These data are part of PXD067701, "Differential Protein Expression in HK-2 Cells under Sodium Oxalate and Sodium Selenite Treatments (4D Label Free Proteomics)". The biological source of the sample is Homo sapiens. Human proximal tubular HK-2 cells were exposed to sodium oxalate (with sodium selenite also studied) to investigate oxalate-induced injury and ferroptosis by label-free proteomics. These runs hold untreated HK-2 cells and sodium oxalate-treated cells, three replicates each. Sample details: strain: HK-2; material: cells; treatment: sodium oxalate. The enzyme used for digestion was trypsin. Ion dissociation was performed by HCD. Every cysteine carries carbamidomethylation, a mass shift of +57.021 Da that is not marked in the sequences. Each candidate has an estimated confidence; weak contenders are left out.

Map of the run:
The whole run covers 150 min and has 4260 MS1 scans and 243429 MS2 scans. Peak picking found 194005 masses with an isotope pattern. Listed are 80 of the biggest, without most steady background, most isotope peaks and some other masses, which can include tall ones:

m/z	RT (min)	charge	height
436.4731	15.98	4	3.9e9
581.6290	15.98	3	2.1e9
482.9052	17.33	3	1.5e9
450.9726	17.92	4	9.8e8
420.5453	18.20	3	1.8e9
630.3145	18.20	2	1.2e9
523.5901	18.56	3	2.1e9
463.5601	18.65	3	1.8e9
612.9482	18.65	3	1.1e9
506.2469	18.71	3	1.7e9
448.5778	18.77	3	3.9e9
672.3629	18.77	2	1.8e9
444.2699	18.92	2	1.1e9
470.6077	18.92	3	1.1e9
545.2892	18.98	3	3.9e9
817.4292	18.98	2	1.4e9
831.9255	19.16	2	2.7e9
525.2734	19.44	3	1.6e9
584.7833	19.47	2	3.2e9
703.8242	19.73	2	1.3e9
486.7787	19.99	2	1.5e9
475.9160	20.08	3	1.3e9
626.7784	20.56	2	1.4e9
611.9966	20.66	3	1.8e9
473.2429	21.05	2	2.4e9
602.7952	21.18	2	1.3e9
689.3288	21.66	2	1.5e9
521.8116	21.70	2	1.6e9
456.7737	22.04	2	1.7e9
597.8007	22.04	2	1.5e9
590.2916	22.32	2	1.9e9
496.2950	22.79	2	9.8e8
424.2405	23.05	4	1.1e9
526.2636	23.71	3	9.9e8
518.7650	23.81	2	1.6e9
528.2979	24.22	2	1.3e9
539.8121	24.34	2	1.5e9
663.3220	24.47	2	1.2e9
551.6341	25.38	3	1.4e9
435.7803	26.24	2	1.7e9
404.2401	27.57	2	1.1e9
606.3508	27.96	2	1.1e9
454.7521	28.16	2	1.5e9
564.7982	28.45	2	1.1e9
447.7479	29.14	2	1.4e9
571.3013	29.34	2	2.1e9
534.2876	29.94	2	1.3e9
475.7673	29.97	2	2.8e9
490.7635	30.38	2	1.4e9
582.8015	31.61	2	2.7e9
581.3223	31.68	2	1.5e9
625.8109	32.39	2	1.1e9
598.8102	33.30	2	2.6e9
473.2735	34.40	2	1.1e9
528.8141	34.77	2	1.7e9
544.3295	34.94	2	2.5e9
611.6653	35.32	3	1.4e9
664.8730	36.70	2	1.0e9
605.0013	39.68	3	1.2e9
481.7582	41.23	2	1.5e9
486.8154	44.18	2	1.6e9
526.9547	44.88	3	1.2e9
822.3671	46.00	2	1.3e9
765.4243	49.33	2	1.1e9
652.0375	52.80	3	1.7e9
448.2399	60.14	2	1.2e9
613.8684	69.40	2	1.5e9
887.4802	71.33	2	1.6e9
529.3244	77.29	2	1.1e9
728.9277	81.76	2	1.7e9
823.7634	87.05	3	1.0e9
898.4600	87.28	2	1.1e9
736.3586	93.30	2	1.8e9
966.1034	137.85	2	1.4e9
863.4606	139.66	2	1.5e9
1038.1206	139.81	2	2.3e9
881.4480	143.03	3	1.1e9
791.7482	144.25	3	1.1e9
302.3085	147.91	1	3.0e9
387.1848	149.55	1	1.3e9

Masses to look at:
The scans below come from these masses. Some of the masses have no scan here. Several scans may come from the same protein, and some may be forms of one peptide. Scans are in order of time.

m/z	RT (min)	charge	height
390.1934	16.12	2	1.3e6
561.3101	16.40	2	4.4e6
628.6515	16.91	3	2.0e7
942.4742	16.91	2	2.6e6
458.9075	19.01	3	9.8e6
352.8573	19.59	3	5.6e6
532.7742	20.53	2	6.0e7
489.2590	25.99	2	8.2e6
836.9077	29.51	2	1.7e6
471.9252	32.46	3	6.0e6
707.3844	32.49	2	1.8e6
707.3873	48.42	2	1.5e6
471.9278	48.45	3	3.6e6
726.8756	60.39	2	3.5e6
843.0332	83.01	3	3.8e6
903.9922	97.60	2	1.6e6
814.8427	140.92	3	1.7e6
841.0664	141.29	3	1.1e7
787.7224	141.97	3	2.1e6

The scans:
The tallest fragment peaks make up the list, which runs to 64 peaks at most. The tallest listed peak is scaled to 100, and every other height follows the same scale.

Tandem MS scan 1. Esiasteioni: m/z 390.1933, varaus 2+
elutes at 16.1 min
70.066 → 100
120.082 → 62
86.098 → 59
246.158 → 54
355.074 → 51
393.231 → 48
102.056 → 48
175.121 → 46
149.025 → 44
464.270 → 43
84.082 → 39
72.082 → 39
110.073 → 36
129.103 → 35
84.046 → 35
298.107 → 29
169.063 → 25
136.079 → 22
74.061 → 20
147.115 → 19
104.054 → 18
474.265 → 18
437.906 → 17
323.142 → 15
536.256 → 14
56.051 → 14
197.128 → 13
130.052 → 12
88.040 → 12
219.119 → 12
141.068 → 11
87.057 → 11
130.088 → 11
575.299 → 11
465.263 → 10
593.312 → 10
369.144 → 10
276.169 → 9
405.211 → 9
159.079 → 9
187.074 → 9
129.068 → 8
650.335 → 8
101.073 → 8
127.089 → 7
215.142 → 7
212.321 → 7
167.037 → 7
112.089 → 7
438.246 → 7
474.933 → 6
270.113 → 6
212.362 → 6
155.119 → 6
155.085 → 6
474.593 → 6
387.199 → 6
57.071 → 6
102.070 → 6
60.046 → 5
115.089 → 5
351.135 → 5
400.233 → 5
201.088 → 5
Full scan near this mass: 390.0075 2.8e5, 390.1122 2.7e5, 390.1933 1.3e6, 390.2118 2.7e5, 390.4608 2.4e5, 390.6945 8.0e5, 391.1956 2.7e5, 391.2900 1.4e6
Fragment ions: {"175.121": "y1 +R", "246.158": "y2 +A", "393.231": "y3 +F", "464.270": "y4 +A", "593.312": "y5 +E", "650.335": "y6 +G", "187.074": "b2 +EG", "575.299": "y5-H2O", "169.063": "b2-H2O", "298.107": "b3-H2O", "369.144": "b4-H2O", "102.056": "a1", "159.079": "a2", "84.046": "immonium E-H2O", "112.089": "immonium R-NH3", "120.082": "immonium F"}
Suggested sequence: EGEAFAR
Est. probability: 99%
Competing matches: nothing close

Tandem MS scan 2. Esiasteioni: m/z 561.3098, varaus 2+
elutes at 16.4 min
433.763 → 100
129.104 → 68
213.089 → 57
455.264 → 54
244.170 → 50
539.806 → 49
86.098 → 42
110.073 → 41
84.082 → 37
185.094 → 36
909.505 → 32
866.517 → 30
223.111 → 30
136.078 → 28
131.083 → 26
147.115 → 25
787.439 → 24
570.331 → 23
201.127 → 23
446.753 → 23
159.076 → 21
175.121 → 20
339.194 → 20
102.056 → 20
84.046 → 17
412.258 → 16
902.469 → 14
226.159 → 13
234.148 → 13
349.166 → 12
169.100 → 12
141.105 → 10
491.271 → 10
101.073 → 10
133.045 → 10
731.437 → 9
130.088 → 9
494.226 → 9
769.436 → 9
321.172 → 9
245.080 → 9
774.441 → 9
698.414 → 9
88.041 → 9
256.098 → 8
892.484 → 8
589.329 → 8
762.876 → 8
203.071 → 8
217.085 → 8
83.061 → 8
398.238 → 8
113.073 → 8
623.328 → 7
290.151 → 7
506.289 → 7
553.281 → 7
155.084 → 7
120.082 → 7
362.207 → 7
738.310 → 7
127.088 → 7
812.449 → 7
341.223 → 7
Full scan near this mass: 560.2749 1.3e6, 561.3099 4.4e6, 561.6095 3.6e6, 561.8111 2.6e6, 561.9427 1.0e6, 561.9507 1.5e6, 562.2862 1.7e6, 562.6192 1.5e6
Fragment ions: {"147.115": "y1 +K", "244.170": "y2 +P", "412.258": "y4 +PA", "570.331": "y6 +SA", "698.414": "y7 +K", "866.517": "y9 +PA", "433.763": "y9²⁺", "491.271": "y10²⁺ +D", "256.098": "b2 +[Carbamyl]-PD", "129.104": "y1-H2O", "130.088": "y1-NH3", "226.159": "y2-H2O", "113.073": "a1", "455.264": "internal PAKSA", "84.082": "immonium K-NH3", "88.041": "immonium D"}
Suggested sequence: [Carbamyl]-PDPAKSAPAPK
Est. probability: 80%
Competing matches: PDPAK[Carbamyl]SAPAPK (prob. 5%)

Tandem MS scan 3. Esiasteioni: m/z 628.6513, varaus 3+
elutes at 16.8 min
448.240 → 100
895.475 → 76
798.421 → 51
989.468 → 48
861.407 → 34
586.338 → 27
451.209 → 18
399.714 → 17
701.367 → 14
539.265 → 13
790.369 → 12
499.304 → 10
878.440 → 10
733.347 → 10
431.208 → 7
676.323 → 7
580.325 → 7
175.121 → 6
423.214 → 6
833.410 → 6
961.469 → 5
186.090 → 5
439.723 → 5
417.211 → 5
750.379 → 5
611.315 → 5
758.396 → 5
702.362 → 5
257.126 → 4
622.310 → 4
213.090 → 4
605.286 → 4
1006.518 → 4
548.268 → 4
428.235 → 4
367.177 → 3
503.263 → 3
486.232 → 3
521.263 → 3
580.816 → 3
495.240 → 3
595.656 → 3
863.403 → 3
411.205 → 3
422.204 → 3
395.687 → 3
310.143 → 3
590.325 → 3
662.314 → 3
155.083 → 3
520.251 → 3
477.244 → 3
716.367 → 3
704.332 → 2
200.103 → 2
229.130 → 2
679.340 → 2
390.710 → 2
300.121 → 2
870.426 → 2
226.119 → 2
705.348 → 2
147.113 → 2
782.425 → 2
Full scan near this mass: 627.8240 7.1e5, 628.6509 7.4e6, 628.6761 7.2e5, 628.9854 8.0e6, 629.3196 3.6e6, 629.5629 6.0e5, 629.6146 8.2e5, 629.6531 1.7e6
Fragment ions: {"175.121": "y1 +R", "499.304": "y5", "586.338": "y6 +S", "701.367": "y7 +D", "798.421": "y8 +P", "399.714": "y8²⁺", "895.475": "y9 +P", "448.240": "y9²⁺", "878.440": "y20²⁺", "186.090": "b3 +GAG", "257.126": "b4 +A", "451.209": "b6 +GH", "548.268": "b7 +P", "605.286": "b8 +G", "676.323": "b9 +A", "733.347": "b10 +G", "367.177": "b10²⁺", "790.369": "b11 +G", "395.687": "b11²⁺", "861.407": "b12 +A", "431.208": "b12²⁺", "989.468": "b13 +Q", "495.240": "b13²⁺", "390.710": "y8-H2O²⁺", "439.723": "y9-NH3²⁺", "503.263": "y10-H2O²⁺", "422.204": "b12-H2O²⁺", "486.232": "b13-H2O²⁺", "423.214": "a6", "705.348": "a10", "833.410": "a12", "961.469": "a13", "155.083": "internal PG", "200.103": "internal AQ", "213.090": "internal PD", "226.119": "internal QP", "300.121": "internal PDS", "310.143": "internal PPD", "411.205": "internal PGAGGA"}
Suggested sequence: GAGAGHPGAGGAQPPDSPAGVR
Est. probability: 99%
Competing matches: nothing close

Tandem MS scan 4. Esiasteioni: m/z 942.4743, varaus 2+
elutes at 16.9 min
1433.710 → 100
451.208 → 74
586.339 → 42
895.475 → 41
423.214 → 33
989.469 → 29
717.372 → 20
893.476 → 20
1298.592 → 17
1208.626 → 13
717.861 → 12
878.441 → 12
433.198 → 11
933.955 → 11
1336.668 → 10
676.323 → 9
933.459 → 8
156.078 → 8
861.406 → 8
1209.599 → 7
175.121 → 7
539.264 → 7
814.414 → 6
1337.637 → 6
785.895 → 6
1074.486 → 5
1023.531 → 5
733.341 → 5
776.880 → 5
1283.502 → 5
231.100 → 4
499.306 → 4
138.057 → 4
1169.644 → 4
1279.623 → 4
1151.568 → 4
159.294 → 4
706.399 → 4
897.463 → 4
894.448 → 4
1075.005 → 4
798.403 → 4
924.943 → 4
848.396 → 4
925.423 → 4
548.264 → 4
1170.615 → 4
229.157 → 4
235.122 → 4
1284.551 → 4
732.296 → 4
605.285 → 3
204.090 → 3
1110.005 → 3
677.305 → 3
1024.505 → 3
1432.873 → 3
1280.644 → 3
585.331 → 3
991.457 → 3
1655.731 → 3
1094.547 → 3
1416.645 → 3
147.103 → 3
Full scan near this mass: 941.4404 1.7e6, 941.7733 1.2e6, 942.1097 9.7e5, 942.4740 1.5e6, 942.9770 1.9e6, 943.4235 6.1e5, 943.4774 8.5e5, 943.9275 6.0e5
Same neutral mass as scan 3, in a different charge state and at about the same time. Shared peaks include that scan's b12, b13, y1, y5, y6, y8, y9 and y20²⁺.
Fragment ions: {"175.121": "y1 +R", "499.306": "y5", "586.339": "y6 +S", "798.403": "y8 +PD", "895.475": "y9 +P", "1023.531": "y10 +Q", "1094.547": "y11 +A", "1151.568": "y12 +G", "1208.626": "y13 +G", "1279.623": "y14 +A", "1336.668": "y15 +G", "1433.710": "y16 +P", "717.372": "y16²⁺", "785.895": "y17²⁺ +H", "814.414": "y18²⁺ +G", "878.441": "y20²⁺ +GA", "451.208": "b6", "548.264": "b7 +P", "605.285": "b8 +G", "676.323": "b9 +A", "733.341": "b10 +G", "861.406": "b12 +GA", "989.469": "b13 +Q", "1298.592": "b16 +PPD", "539.264": "y11-NH3²⁺", "776.880": "y17-H2O²⁺", "433.198": "b6-H2O", "423.214": "a6", "933.459": "precursor-H2O²⁺", "933.955": "precursor-NH3²⁺", "235.122": "internal HP"}
Suggested sequence: GAGAGHPGAGGAQPPDSPAGVR
Est. probability: 99%
Competing matches: nothing close

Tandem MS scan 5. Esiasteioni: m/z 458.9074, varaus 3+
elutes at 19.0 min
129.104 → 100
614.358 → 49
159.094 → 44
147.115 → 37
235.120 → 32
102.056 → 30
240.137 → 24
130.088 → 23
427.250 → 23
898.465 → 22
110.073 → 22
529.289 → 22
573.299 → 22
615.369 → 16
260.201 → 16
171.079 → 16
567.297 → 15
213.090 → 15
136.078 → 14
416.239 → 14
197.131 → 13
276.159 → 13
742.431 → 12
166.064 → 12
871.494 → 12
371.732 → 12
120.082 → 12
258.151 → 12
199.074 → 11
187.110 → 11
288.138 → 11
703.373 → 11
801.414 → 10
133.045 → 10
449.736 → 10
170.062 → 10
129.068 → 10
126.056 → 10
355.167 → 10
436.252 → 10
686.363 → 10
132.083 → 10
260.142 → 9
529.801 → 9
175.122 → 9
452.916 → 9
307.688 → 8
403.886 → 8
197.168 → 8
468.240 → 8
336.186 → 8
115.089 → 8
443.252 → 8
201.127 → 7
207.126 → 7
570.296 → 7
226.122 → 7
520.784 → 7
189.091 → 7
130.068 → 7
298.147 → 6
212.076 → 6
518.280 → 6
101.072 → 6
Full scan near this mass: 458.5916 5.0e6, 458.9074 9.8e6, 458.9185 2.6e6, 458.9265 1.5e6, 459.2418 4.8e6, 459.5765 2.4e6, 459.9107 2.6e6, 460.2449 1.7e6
Fragment ions: {"147.115": "y1 +K", "260.201": "y2 +L", "614.358": "y5 +PQE", "307.688": "y5²⁺", "371.732": "y6²⁺ +K", "871.494": "y7 +E", "436.252": "y7²⁺", "529.289": "y8²⁺ +W", "129.104": "y1-H2O", "130.088": "y1-NH3", "427.250": "y7-H2O²⁺", "520.784": "y8-NH3²⁺", "199.074": "b2-H2O", "102.056": "a1", "189.091": "a2", "355.167": "internal PQE", "101.072": "immonium Q", "159.094": "immonium W"}
Suggested sequence: ESTWEKPQELK
Est. probability: 99%
Competing matches: nothing close

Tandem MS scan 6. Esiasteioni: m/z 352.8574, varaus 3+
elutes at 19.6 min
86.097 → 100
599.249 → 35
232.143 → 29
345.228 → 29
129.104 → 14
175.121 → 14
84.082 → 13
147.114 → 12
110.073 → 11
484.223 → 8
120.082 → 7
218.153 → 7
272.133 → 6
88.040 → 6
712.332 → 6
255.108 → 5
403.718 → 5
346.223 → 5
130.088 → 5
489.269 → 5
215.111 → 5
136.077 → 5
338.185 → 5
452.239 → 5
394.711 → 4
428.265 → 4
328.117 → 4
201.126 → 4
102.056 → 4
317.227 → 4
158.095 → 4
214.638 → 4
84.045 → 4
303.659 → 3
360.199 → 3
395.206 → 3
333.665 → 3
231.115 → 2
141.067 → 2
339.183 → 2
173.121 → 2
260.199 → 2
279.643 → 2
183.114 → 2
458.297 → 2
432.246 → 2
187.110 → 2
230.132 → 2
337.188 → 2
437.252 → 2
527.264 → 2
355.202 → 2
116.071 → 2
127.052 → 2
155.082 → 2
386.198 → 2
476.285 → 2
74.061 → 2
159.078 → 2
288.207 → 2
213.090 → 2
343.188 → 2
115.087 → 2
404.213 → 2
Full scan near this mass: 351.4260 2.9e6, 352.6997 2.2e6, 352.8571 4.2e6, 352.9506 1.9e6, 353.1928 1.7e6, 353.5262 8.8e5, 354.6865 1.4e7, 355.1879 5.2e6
Fragment ions: {"175.121": "y1 +R", "232.143": "y2 +G", "345.228": "y3 +I", "484.223": "b4", "599.249": "b5 +D", "712.332": "b6 +L", "158.095": "y1-NH3", "255.108": "b2-NH3", "88.040": "a1", "213.090": "internal PD", "328.117": "internal PDD", "86.097": "immonium L/I"}
Suggested sequence: DRPDDLIGR
Est. probability: 99%
Competing matches: nothing close

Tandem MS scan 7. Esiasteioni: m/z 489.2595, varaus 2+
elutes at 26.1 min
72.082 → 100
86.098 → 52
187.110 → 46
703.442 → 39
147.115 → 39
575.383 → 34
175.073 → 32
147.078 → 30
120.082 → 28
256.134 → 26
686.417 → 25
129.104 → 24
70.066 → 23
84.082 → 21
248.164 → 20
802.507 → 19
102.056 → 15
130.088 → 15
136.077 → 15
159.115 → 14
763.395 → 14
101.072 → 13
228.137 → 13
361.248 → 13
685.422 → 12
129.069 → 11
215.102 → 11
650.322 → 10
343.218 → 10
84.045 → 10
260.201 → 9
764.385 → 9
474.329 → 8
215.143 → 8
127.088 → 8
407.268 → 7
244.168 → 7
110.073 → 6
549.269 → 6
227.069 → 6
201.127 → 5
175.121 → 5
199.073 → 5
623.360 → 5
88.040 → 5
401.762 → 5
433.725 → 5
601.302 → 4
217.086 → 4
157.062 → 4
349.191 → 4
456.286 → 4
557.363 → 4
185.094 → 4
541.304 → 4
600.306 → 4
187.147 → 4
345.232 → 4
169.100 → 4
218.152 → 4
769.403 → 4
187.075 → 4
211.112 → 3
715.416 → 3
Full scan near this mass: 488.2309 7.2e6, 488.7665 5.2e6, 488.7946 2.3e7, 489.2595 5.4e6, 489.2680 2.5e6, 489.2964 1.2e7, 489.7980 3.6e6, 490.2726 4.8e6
Fragment ions: {"147.115": "y1 +K", "218.152": "y2 +A", "349.191": "y3 +M", "549.269": "y5 +AE", "650.322": "y6 +T", "763.395": "y7 +I", "215.102": "b2 +DV", "129.104": "y1-H2O", "130.088": "y1-NH3", "201.127": "y2-NH3", "88.040": "a1", "187.110": "a2", "72.082": "immonium V", "84.045": "immonium E-H2O", "84.082": "immonium K-NH3", "86.098": "immonium L/I", "102.056": "immonium E"}
Suggested sequence: DVITAEMAK
Est. probability: 75%
Competing matches: nothing close

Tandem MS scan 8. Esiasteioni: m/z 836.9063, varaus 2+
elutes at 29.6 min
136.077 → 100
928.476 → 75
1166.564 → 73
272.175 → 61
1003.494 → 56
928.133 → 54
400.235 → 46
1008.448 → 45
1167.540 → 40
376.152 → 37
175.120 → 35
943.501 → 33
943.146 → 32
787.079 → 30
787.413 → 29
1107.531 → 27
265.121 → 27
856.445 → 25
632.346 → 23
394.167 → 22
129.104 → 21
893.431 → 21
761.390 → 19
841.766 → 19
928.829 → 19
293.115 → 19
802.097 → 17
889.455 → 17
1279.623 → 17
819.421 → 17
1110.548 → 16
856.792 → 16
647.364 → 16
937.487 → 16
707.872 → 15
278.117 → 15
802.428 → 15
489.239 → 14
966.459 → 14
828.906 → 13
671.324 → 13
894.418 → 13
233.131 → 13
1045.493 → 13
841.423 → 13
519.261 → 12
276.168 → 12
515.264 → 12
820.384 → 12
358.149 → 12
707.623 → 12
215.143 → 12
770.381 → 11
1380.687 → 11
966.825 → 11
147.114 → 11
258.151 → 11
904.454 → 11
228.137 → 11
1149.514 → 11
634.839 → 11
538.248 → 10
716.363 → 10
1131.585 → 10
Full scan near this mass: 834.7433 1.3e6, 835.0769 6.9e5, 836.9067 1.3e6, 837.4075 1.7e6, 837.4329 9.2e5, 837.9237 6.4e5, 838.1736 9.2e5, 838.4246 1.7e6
Fragment ions: {"175.120": "y1 +R", "276.168": "y2 +T", "519.261": "y4 +NE", "632.346": "y5 +L", "761.390": "y6 +E", "889.455": "y7 +Q", "1003.494": "y8 +N", "1166.564": "y9 +Y", "1279.623": "y10 +I", "1380.687": "y11 +T", "293.115": "b2 +EY", "394.167": "b3 +T", "1149.514": "y9-NH3", "376.152": "b3-H2O", "489.239": "b4-H2O", "894.418": "b7-H2O", "265.121": "a2", "136.077": "immonium Y"}
Suggested sequence: EYTIYNQELNETR
Est. probability: 99%
Competing matches: nothing close

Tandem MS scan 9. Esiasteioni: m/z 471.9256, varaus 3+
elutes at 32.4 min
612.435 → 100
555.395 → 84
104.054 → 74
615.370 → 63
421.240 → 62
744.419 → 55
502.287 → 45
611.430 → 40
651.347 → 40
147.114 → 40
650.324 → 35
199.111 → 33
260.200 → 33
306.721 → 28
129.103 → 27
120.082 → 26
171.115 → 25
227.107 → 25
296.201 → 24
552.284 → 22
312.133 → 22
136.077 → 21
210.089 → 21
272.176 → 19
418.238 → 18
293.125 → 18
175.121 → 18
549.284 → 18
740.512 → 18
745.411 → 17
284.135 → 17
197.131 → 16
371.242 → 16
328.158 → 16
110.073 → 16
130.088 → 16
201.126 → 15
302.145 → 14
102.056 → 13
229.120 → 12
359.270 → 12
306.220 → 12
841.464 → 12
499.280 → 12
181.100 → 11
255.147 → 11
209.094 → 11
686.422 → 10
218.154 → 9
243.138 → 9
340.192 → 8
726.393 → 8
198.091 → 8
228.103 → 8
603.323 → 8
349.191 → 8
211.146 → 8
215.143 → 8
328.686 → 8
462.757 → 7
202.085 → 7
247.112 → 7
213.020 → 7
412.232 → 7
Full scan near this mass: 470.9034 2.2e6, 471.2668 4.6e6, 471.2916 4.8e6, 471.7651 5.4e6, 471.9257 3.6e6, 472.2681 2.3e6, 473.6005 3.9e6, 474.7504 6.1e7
Fragment ions: {"147.114": "y1 +K", "218.154": "y2 +A", "349.191": "y3 +M", "549.284": "y5 +AE", "650.324": "y6 +T", "552.284": "b5", "651.347": "b6 +V", "129.103": "y1-H2O", "130.088": "y1-NH3", "201.126": "y2-NH3", "745.411": "y7-H2O", "102.056": "immonium E", "104.054": "immonium M", "110.073": "immonium H"}
Suggested sequence: VSHIDVITAEMAK
Est. probability: 99%
Competing matches: nothing close

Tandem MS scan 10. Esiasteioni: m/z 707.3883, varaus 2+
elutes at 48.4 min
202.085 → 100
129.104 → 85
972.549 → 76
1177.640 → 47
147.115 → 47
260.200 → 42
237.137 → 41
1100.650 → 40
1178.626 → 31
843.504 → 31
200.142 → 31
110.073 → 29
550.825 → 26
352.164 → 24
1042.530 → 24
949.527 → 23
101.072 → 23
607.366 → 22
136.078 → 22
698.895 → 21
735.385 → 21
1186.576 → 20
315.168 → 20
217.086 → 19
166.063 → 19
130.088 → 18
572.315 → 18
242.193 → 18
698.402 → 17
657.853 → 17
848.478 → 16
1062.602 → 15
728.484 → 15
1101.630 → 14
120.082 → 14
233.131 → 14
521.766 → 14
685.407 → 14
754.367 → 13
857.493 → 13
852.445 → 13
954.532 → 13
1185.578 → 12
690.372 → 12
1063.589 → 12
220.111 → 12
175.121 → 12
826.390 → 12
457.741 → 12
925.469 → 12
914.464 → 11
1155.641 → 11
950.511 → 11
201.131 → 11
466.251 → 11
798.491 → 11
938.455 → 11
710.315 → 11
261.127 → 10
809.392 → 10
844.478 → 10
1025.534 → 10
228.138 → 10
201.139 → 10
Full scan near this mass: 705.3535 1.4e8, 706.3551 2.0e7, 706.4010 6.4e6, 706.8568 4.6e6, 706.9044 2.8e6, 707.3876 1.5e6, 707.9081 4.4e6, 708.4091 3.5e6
Fragment ions: {"175.121": "y1 +R", "735.385": "y7", "848.478": "y8 +I", "949.527": "y9 +T", "1062.602": "y10 +L", "1177.640": "y11 +D", "657.853": "y12²⁺ +H", "237.137": "b2 +VH", "352.164": "b3 +D", "466.251": "y9-H2O²⁺", "110.073": "immonium H", "120.082": "immonium F"}
Suggested sequence: VHDLTIGVEFGAR
Est. probability: 99%
Competing matches: nothing close

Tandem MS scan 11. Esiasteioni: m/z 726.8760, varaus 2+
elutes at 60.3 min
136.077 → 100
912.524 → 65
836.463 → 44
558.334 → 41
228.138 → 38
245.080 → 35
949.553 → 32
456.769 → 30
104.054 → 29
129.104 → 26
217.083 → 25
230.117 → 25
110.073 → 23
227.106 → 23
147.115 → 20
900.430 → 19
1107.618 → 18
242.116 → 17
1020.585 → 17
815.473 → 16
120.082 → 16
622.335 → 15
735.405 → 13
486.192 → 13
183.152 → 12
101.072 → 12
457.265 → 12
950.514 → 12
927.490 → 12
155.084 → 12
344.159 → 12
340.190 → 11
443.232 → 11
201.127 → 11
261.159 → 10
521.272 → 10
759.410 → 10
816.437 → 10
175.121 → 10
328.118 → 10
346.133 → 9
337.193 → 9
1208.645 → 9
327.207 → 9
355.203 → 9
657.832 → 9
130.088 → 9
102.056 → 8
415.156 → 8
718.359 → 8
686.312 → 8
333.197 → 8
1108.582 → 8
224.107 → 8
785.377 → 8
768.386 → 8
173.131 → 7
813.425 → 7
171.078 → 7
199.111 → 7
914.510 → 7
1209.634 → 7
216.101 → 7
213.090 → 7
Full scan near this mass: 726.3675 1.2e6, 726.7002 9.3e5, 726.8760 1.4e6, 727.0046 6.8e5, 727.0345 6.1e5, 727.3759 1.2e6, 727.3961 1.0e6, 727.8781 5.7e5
Fragment ions: {"147.115": "y1 +K", "333.197": "y2 +W", "521.272": "y4 +ST", "622.335": "y5 +T", "735.405": "y6 +L", "836.463": "y7 +T", "949.553": "y8 +I", "1020.585": "y9 +A", "1107.618": "y10 +S", "1208.645": "y11 +T", "245.080": "b2 +DE", "346.133": "b3 +T", "129.104": "y1-H2O", "130.088": "y1-NH3", "328.118": "b3-H2O", "415.156": "b4-H2O", "486.192": "b5-H2O", "813.425": "b8-H2O", "217.083": "a2", "718.359": "precursor-NH3²⁺", "102.056": "immonium E"}
Suggested sequence: DETSAITLTSTWK
Est. probability: 99%
Competing matches: nothing close

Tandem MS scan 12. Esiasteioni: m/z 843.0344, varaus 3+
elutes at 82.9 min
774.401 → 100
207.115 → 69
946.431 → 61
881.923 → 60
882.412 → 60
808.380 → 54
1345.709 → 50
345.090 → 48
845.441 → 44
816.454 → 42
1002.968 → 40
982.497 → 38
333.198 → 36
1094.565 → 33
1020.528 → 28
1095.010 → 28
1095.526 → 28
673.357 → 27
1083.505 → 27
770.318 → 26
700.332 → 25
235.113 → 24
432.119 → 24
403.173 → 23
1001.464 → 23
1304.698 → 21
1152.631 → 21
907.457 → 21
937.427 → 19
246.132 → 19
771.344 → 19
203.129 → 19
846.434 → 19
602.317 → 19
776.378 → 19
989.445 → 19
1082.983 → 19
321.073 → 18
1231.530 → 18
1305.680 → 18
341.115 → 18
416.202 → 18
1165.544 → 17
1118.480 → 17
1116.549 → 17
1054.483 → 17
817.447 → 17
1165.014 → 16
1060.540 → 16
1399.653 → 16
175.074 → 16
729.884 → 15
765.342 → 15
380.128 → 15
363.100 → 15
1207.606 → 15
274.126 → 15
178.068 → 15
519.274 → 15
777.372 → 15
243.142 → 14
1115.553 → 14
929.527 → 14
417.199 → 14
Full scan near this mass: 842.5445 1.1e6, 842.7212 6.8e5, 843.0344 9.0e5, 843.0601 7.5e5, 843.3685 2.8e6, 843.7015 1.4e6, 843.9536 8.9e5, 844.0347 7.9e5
Fragment ions: {"333.198": "y2 +WK", "519.274": "y3 +W", "774.401": "y6 +PGT", "845.441": "y7 +A", "982.497": "y8 +H", "1399.653": "y12", "700.332": "y12²⁺", "808.380": "y14²⁺ +SE", "881.923": "y15²⁺ +F", "946.431": "y16²⁺ +E", "1002.968": "y17²⁺ +L", "1082.983": "y18²⁺ +C", "363.100": "b3 +DSC", "602.317": "y4-H2O", "937.427": "y16-H2O²⁺", "345.090": "b3-H2O", "175.074": "a2"}
Suggested sequence: DSCCLEFSESCGLHAPGTWWK
Est. probability: 99%
Competing matches: nothing close

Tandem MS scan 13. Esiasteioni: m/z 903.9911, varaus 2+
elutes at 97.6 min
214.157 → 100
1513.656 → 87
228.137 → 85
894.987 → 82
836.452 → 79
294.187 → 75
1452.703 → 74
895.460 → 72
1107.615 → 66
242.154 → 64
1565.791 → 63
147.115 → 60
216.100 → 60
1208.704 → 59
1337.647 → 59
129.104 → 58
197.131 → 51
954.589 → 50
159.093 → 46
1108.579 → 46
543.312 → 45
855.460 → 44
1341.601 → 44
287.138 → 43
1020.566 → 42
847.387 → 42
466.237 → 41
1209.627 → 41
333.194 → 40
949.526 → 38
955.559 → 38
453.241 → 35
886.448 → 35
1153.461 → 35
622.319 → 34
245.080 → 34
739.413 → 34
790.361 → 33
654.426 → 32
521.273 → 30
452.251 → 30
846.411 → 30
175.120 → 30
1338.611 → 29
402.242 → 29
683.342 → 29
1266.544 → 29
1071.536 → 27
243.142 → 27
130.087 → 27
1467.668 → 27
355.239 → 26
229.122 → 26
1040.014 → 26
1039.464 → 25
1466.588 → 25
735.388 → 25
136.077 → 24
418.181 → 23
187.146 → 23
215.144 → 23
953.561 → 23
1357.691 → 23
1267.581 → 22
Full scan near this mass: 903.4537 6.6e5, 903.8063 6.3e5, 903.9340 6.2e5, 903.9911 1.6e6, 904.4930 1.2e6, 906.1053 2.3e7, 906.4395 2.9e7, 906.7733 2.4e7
Against scan 11, the neutral mass is about 354.23 Da heavier. Shared peaks include scan 11's y1, y2, y4, y7, y9 and y10.
Fragment ions: {"147.115": "y1 +K", "333.194": "y2 +W", "521.273": "y4 +ST", "622.319": "y5 +T", "836.452": "y7 +TL", "949.526": "y8 +I", "1020.566": "y9 +A", "1107.615": "y10 +S", "1452.703": "y13 +DET", "1565.791": "y14 +L", "242.154": "b2 +QL", "355.239": "b3 +L", "129.104": "y1-H2O", "130.087": "y1-NH3", "452.251": "b4-H2O", "453.241": "b4-NH3", "214.157": "a2", "894.987": "precursor-H2O²⁺", "895.460": "precursor-NH3²⁺", "159.093": "immonium W"}
Suggested sequence: QLLDETSAITLTSTWK
Est. probability: 99%
Competing matches: nothing close

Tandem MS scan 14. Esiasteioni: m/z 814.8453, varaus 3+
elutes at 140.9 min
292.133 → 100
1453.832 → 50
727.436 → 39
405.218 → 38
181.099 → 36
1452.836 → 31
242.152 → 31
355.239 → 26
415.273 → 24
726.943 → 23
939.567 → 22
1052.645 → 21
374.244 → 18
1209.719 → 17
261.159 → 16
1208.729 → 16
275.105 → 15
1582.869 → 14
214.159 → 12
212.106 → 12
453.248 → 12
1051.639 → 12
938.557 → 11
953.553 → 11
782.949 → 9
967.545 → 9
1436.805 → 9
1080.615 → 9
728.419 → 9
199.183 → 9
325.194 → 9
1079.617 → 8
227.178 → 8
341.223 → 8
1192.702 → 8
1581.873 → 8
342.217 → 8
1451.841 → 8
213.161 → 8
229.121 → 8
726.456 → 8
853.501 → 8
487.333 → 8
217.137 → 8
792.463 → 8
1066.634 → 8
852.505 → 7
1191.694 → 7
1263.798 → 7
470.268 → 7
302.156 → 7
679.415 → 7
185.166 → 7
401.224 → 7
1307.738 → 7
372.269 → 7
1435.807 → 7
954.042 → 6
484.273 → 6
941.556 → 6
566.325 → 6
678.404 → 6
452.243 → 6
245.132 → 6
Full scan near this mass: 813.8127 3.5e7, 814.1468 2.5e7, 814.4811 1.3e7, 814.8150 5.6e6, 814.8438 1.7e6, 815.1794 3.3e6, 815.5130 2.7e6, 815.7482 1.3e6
Fragment ions: no ion series assigned
Suggested sequence: no confident match

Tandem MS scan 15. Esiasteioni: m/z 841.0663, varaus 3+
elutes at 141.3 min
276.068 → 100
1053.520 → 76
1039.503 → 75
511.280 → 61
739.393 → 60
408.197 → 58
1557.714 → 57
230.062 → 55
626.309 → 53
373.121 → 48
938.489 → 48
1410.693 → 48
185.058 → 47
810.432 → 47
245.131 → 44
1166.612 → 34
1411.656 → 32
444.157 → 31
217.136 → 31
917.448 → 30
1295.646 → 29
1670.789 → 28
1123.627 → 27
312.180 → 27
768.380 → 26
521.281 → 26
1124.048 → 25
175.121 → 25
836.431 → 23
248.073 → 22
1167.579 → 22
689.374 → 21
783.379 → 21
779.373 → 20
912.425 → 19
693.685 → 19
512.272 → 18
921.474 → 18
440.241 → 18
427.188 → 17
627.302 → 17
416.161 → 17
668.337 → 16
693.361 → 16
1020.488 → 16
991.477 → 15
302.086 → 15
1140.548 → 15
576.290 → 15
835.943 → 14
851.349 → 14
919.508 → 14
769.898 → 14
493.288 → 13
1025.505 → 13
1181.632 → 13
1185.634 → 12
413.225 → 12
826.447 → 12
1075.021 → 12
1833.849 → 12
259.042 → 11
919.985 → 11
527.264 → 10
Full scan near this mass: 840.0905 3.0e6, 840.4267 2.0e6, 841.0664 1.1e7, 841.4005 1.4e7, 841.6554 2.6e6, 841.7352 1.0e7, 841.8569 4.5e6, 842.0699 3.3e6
Fragment ions: {"175.121": "y1 +R", "312.180": "y2 +H", "440.241": "y3 +Q", "511.280": "y4 +A", "626.309": "y5 +D", "739.393": "y6 +L", "810.432": "y7 +A", "938.489": "y8 +Q", "1053.520": "y9 +D", "527.264": "y9²⁺", "1166.612": "y10 +I", "1295.646": "y11 +E", "1410.693": "y12 +D", "1557.714": "y13 +F", "779.373": "y13²⁺", "917.448": "y15²⁺ +YL", "1039.503": "y17²⁺ +PF", "1075.021": "y18²⁺ +A", "276.068": "b2 +CD", "373.121": "b3 +P", "444.157": "b4 +A", "851.349": "b7 +PFY", "921.474": "y8-NH3", "248.073": "a2", "416.161": "a4", "217.136": "internal PF-CO", "245.131": "internal PF", "408.197": "internal PFY", "413.225": "internal PAPF", "521.281": "internal PFYL", "576.290": "internal PAPFY", "689.374": "internal PAPFYL", "783.379": "internal PFYLFD"}
Suggested sequence: CDPAPFYLFDEIDQALDAQHR
Est. probability: 99%
Competing matches: nothing close

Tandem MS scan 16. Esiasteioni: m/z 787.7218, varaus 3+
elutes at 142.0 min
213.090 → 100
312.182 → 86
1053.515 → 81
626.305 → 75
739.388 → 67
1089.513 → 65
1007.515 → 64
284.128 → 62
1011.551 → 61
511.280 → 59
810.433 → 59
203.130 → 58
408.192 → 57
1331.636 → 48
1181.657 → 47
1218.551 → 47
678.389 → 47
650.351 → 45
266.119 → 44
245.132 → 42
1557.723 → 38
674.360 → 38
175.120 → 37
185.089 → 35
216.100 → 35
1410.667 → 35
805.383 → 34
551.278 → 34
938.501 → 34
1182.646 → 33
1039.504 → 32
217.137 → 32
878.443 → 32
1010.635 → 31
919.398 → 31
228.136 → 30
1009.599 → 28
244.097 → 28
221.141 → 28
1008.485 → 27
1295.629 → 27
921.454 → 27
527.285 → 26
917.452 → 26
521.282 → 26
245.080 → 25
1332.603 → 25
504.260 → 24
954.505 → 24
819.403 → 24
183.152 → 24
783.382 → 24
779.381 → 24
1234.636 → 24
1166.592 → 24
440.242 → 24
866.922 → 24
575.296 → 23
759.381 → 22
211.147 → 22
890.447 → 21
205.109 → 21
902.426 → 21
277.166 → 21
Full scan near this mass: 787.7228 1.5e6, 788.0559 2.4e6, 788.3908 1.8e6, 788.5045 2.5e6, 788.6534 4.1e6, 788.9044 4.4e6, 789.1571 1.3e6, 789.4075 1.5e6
Against scan 15, the neutral mass is about 160.03 Da lighter. The peaks in common include scan 15's y9, y10, y11, y12, y13, y13²⁺, y15²⁺ and y17²⁺. Shifted by that mass: that scan's b3 to 213.090 (b2 here), b4 to 284.128 (b3 here).
Fragment ions: {"175.120": "y1 +R", "312.182": "y2 +H", "440.242": "y3 +Q", "511.280": "y4 +A", "626.305": "y5 +D", "739.388": "y6 +L", "810.433": "y7 +A", "938.501": "y8 +Q", "1053.515": "y9 +D", "1166.592": "y10 +I", "1295.629": "y11 +E", "1410.667": "y12 +D", "1557.723": "y13 +F", "779.381": "y13²⁺", "917.452": "y15²⁺ +YL", "1039.504": "y17²⁺ +PF", "213.090": "b2 +DP", "284.128": "b3 +A", "921.454": "y8-NH3", "575.296": "y10-NH3²⁺", "266.119": "b3-H2O", "185.089": "a2", "408.192": "internal PFY", "521.282": "internal PFYL", "783.382": "internal PFYLFD"}
Suggested sequence: DPAPFYLFDEIDQALDAQHR
Est. probability: 99%
Competing matches: nothing close

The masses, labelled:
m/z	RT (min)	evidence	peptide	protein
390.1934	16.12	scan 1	EGEAFAR	RAB2A (or a close relative)
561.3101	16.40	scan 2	[Carbamyl]-PDPAKSAPAPK (site uncertain)	H2BC9 (or a close relative)
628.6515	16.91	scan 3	GAGAGHPGAGGAQPPDSPAGVR	SNTB1
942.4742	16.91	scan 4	GAGAGHPGAGGAQPPDSPAGVR	SNTB1
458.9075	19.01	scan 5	ESTWEKPQELK	TCERG1
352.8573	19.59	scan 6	DRPDDLIGR	TCERG1
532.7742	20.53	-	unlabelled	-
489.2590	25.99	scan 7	DVITAEMAK (uncertain)	SMC3, if the peptide is right
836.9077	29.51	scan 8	EYTIYNQELNETR	SMC3
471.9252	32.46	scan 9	VSHIDVITAEMAK	SMC3
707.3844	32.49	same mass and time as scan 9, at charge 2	VSHIDVITAEMAK	SMC3
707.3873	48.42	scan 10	VHDLTIGVEFGAR	RAB2A (or a close relative)
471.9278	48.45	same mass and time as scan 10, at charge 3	VHDLTIGVEFGAR	RAB2A (or a close relative)
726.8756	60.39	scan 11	DETSAITLTSTWK	TCERG1
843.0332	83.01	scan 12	DSCCLEFSESCGLHAPGTWWK	TSPAN4
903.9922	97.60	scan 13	QLLDETSAITLTSTWK	TCERG1
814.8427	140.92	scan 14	unlabelled	-
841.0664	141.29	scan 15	CDPAPFYLFDEIDQALDAQHR	SMC3
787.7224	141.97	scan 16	DPAPFYLFDEIDQALDAQHR	SMC3

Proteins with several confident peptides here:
- Scans 1 and 10: 2 peptides of Ras-related protein Rab-2A (RAB2A, P61019). These scans cover residues 34-46 and 133-139 of its 212 residues. Each could also come from a close relative.
- Scans 5, 6, 11 and 13: 4 peptides of Transcription elongation regulator 1 (TCERG1, O14776). These scans cover residues 454-464, 557-565 and 963-978 of its 1098 residues.
- Scans 8, 9, 15 and 16: 4 peptides of Structural maintenance of chromosomes protein 3 (SMC3, Q9UQE7). These scans cover residues 224-236, 1134-1154 and 1195-1207 of its 1217 residues. Scan 7 may belong here too.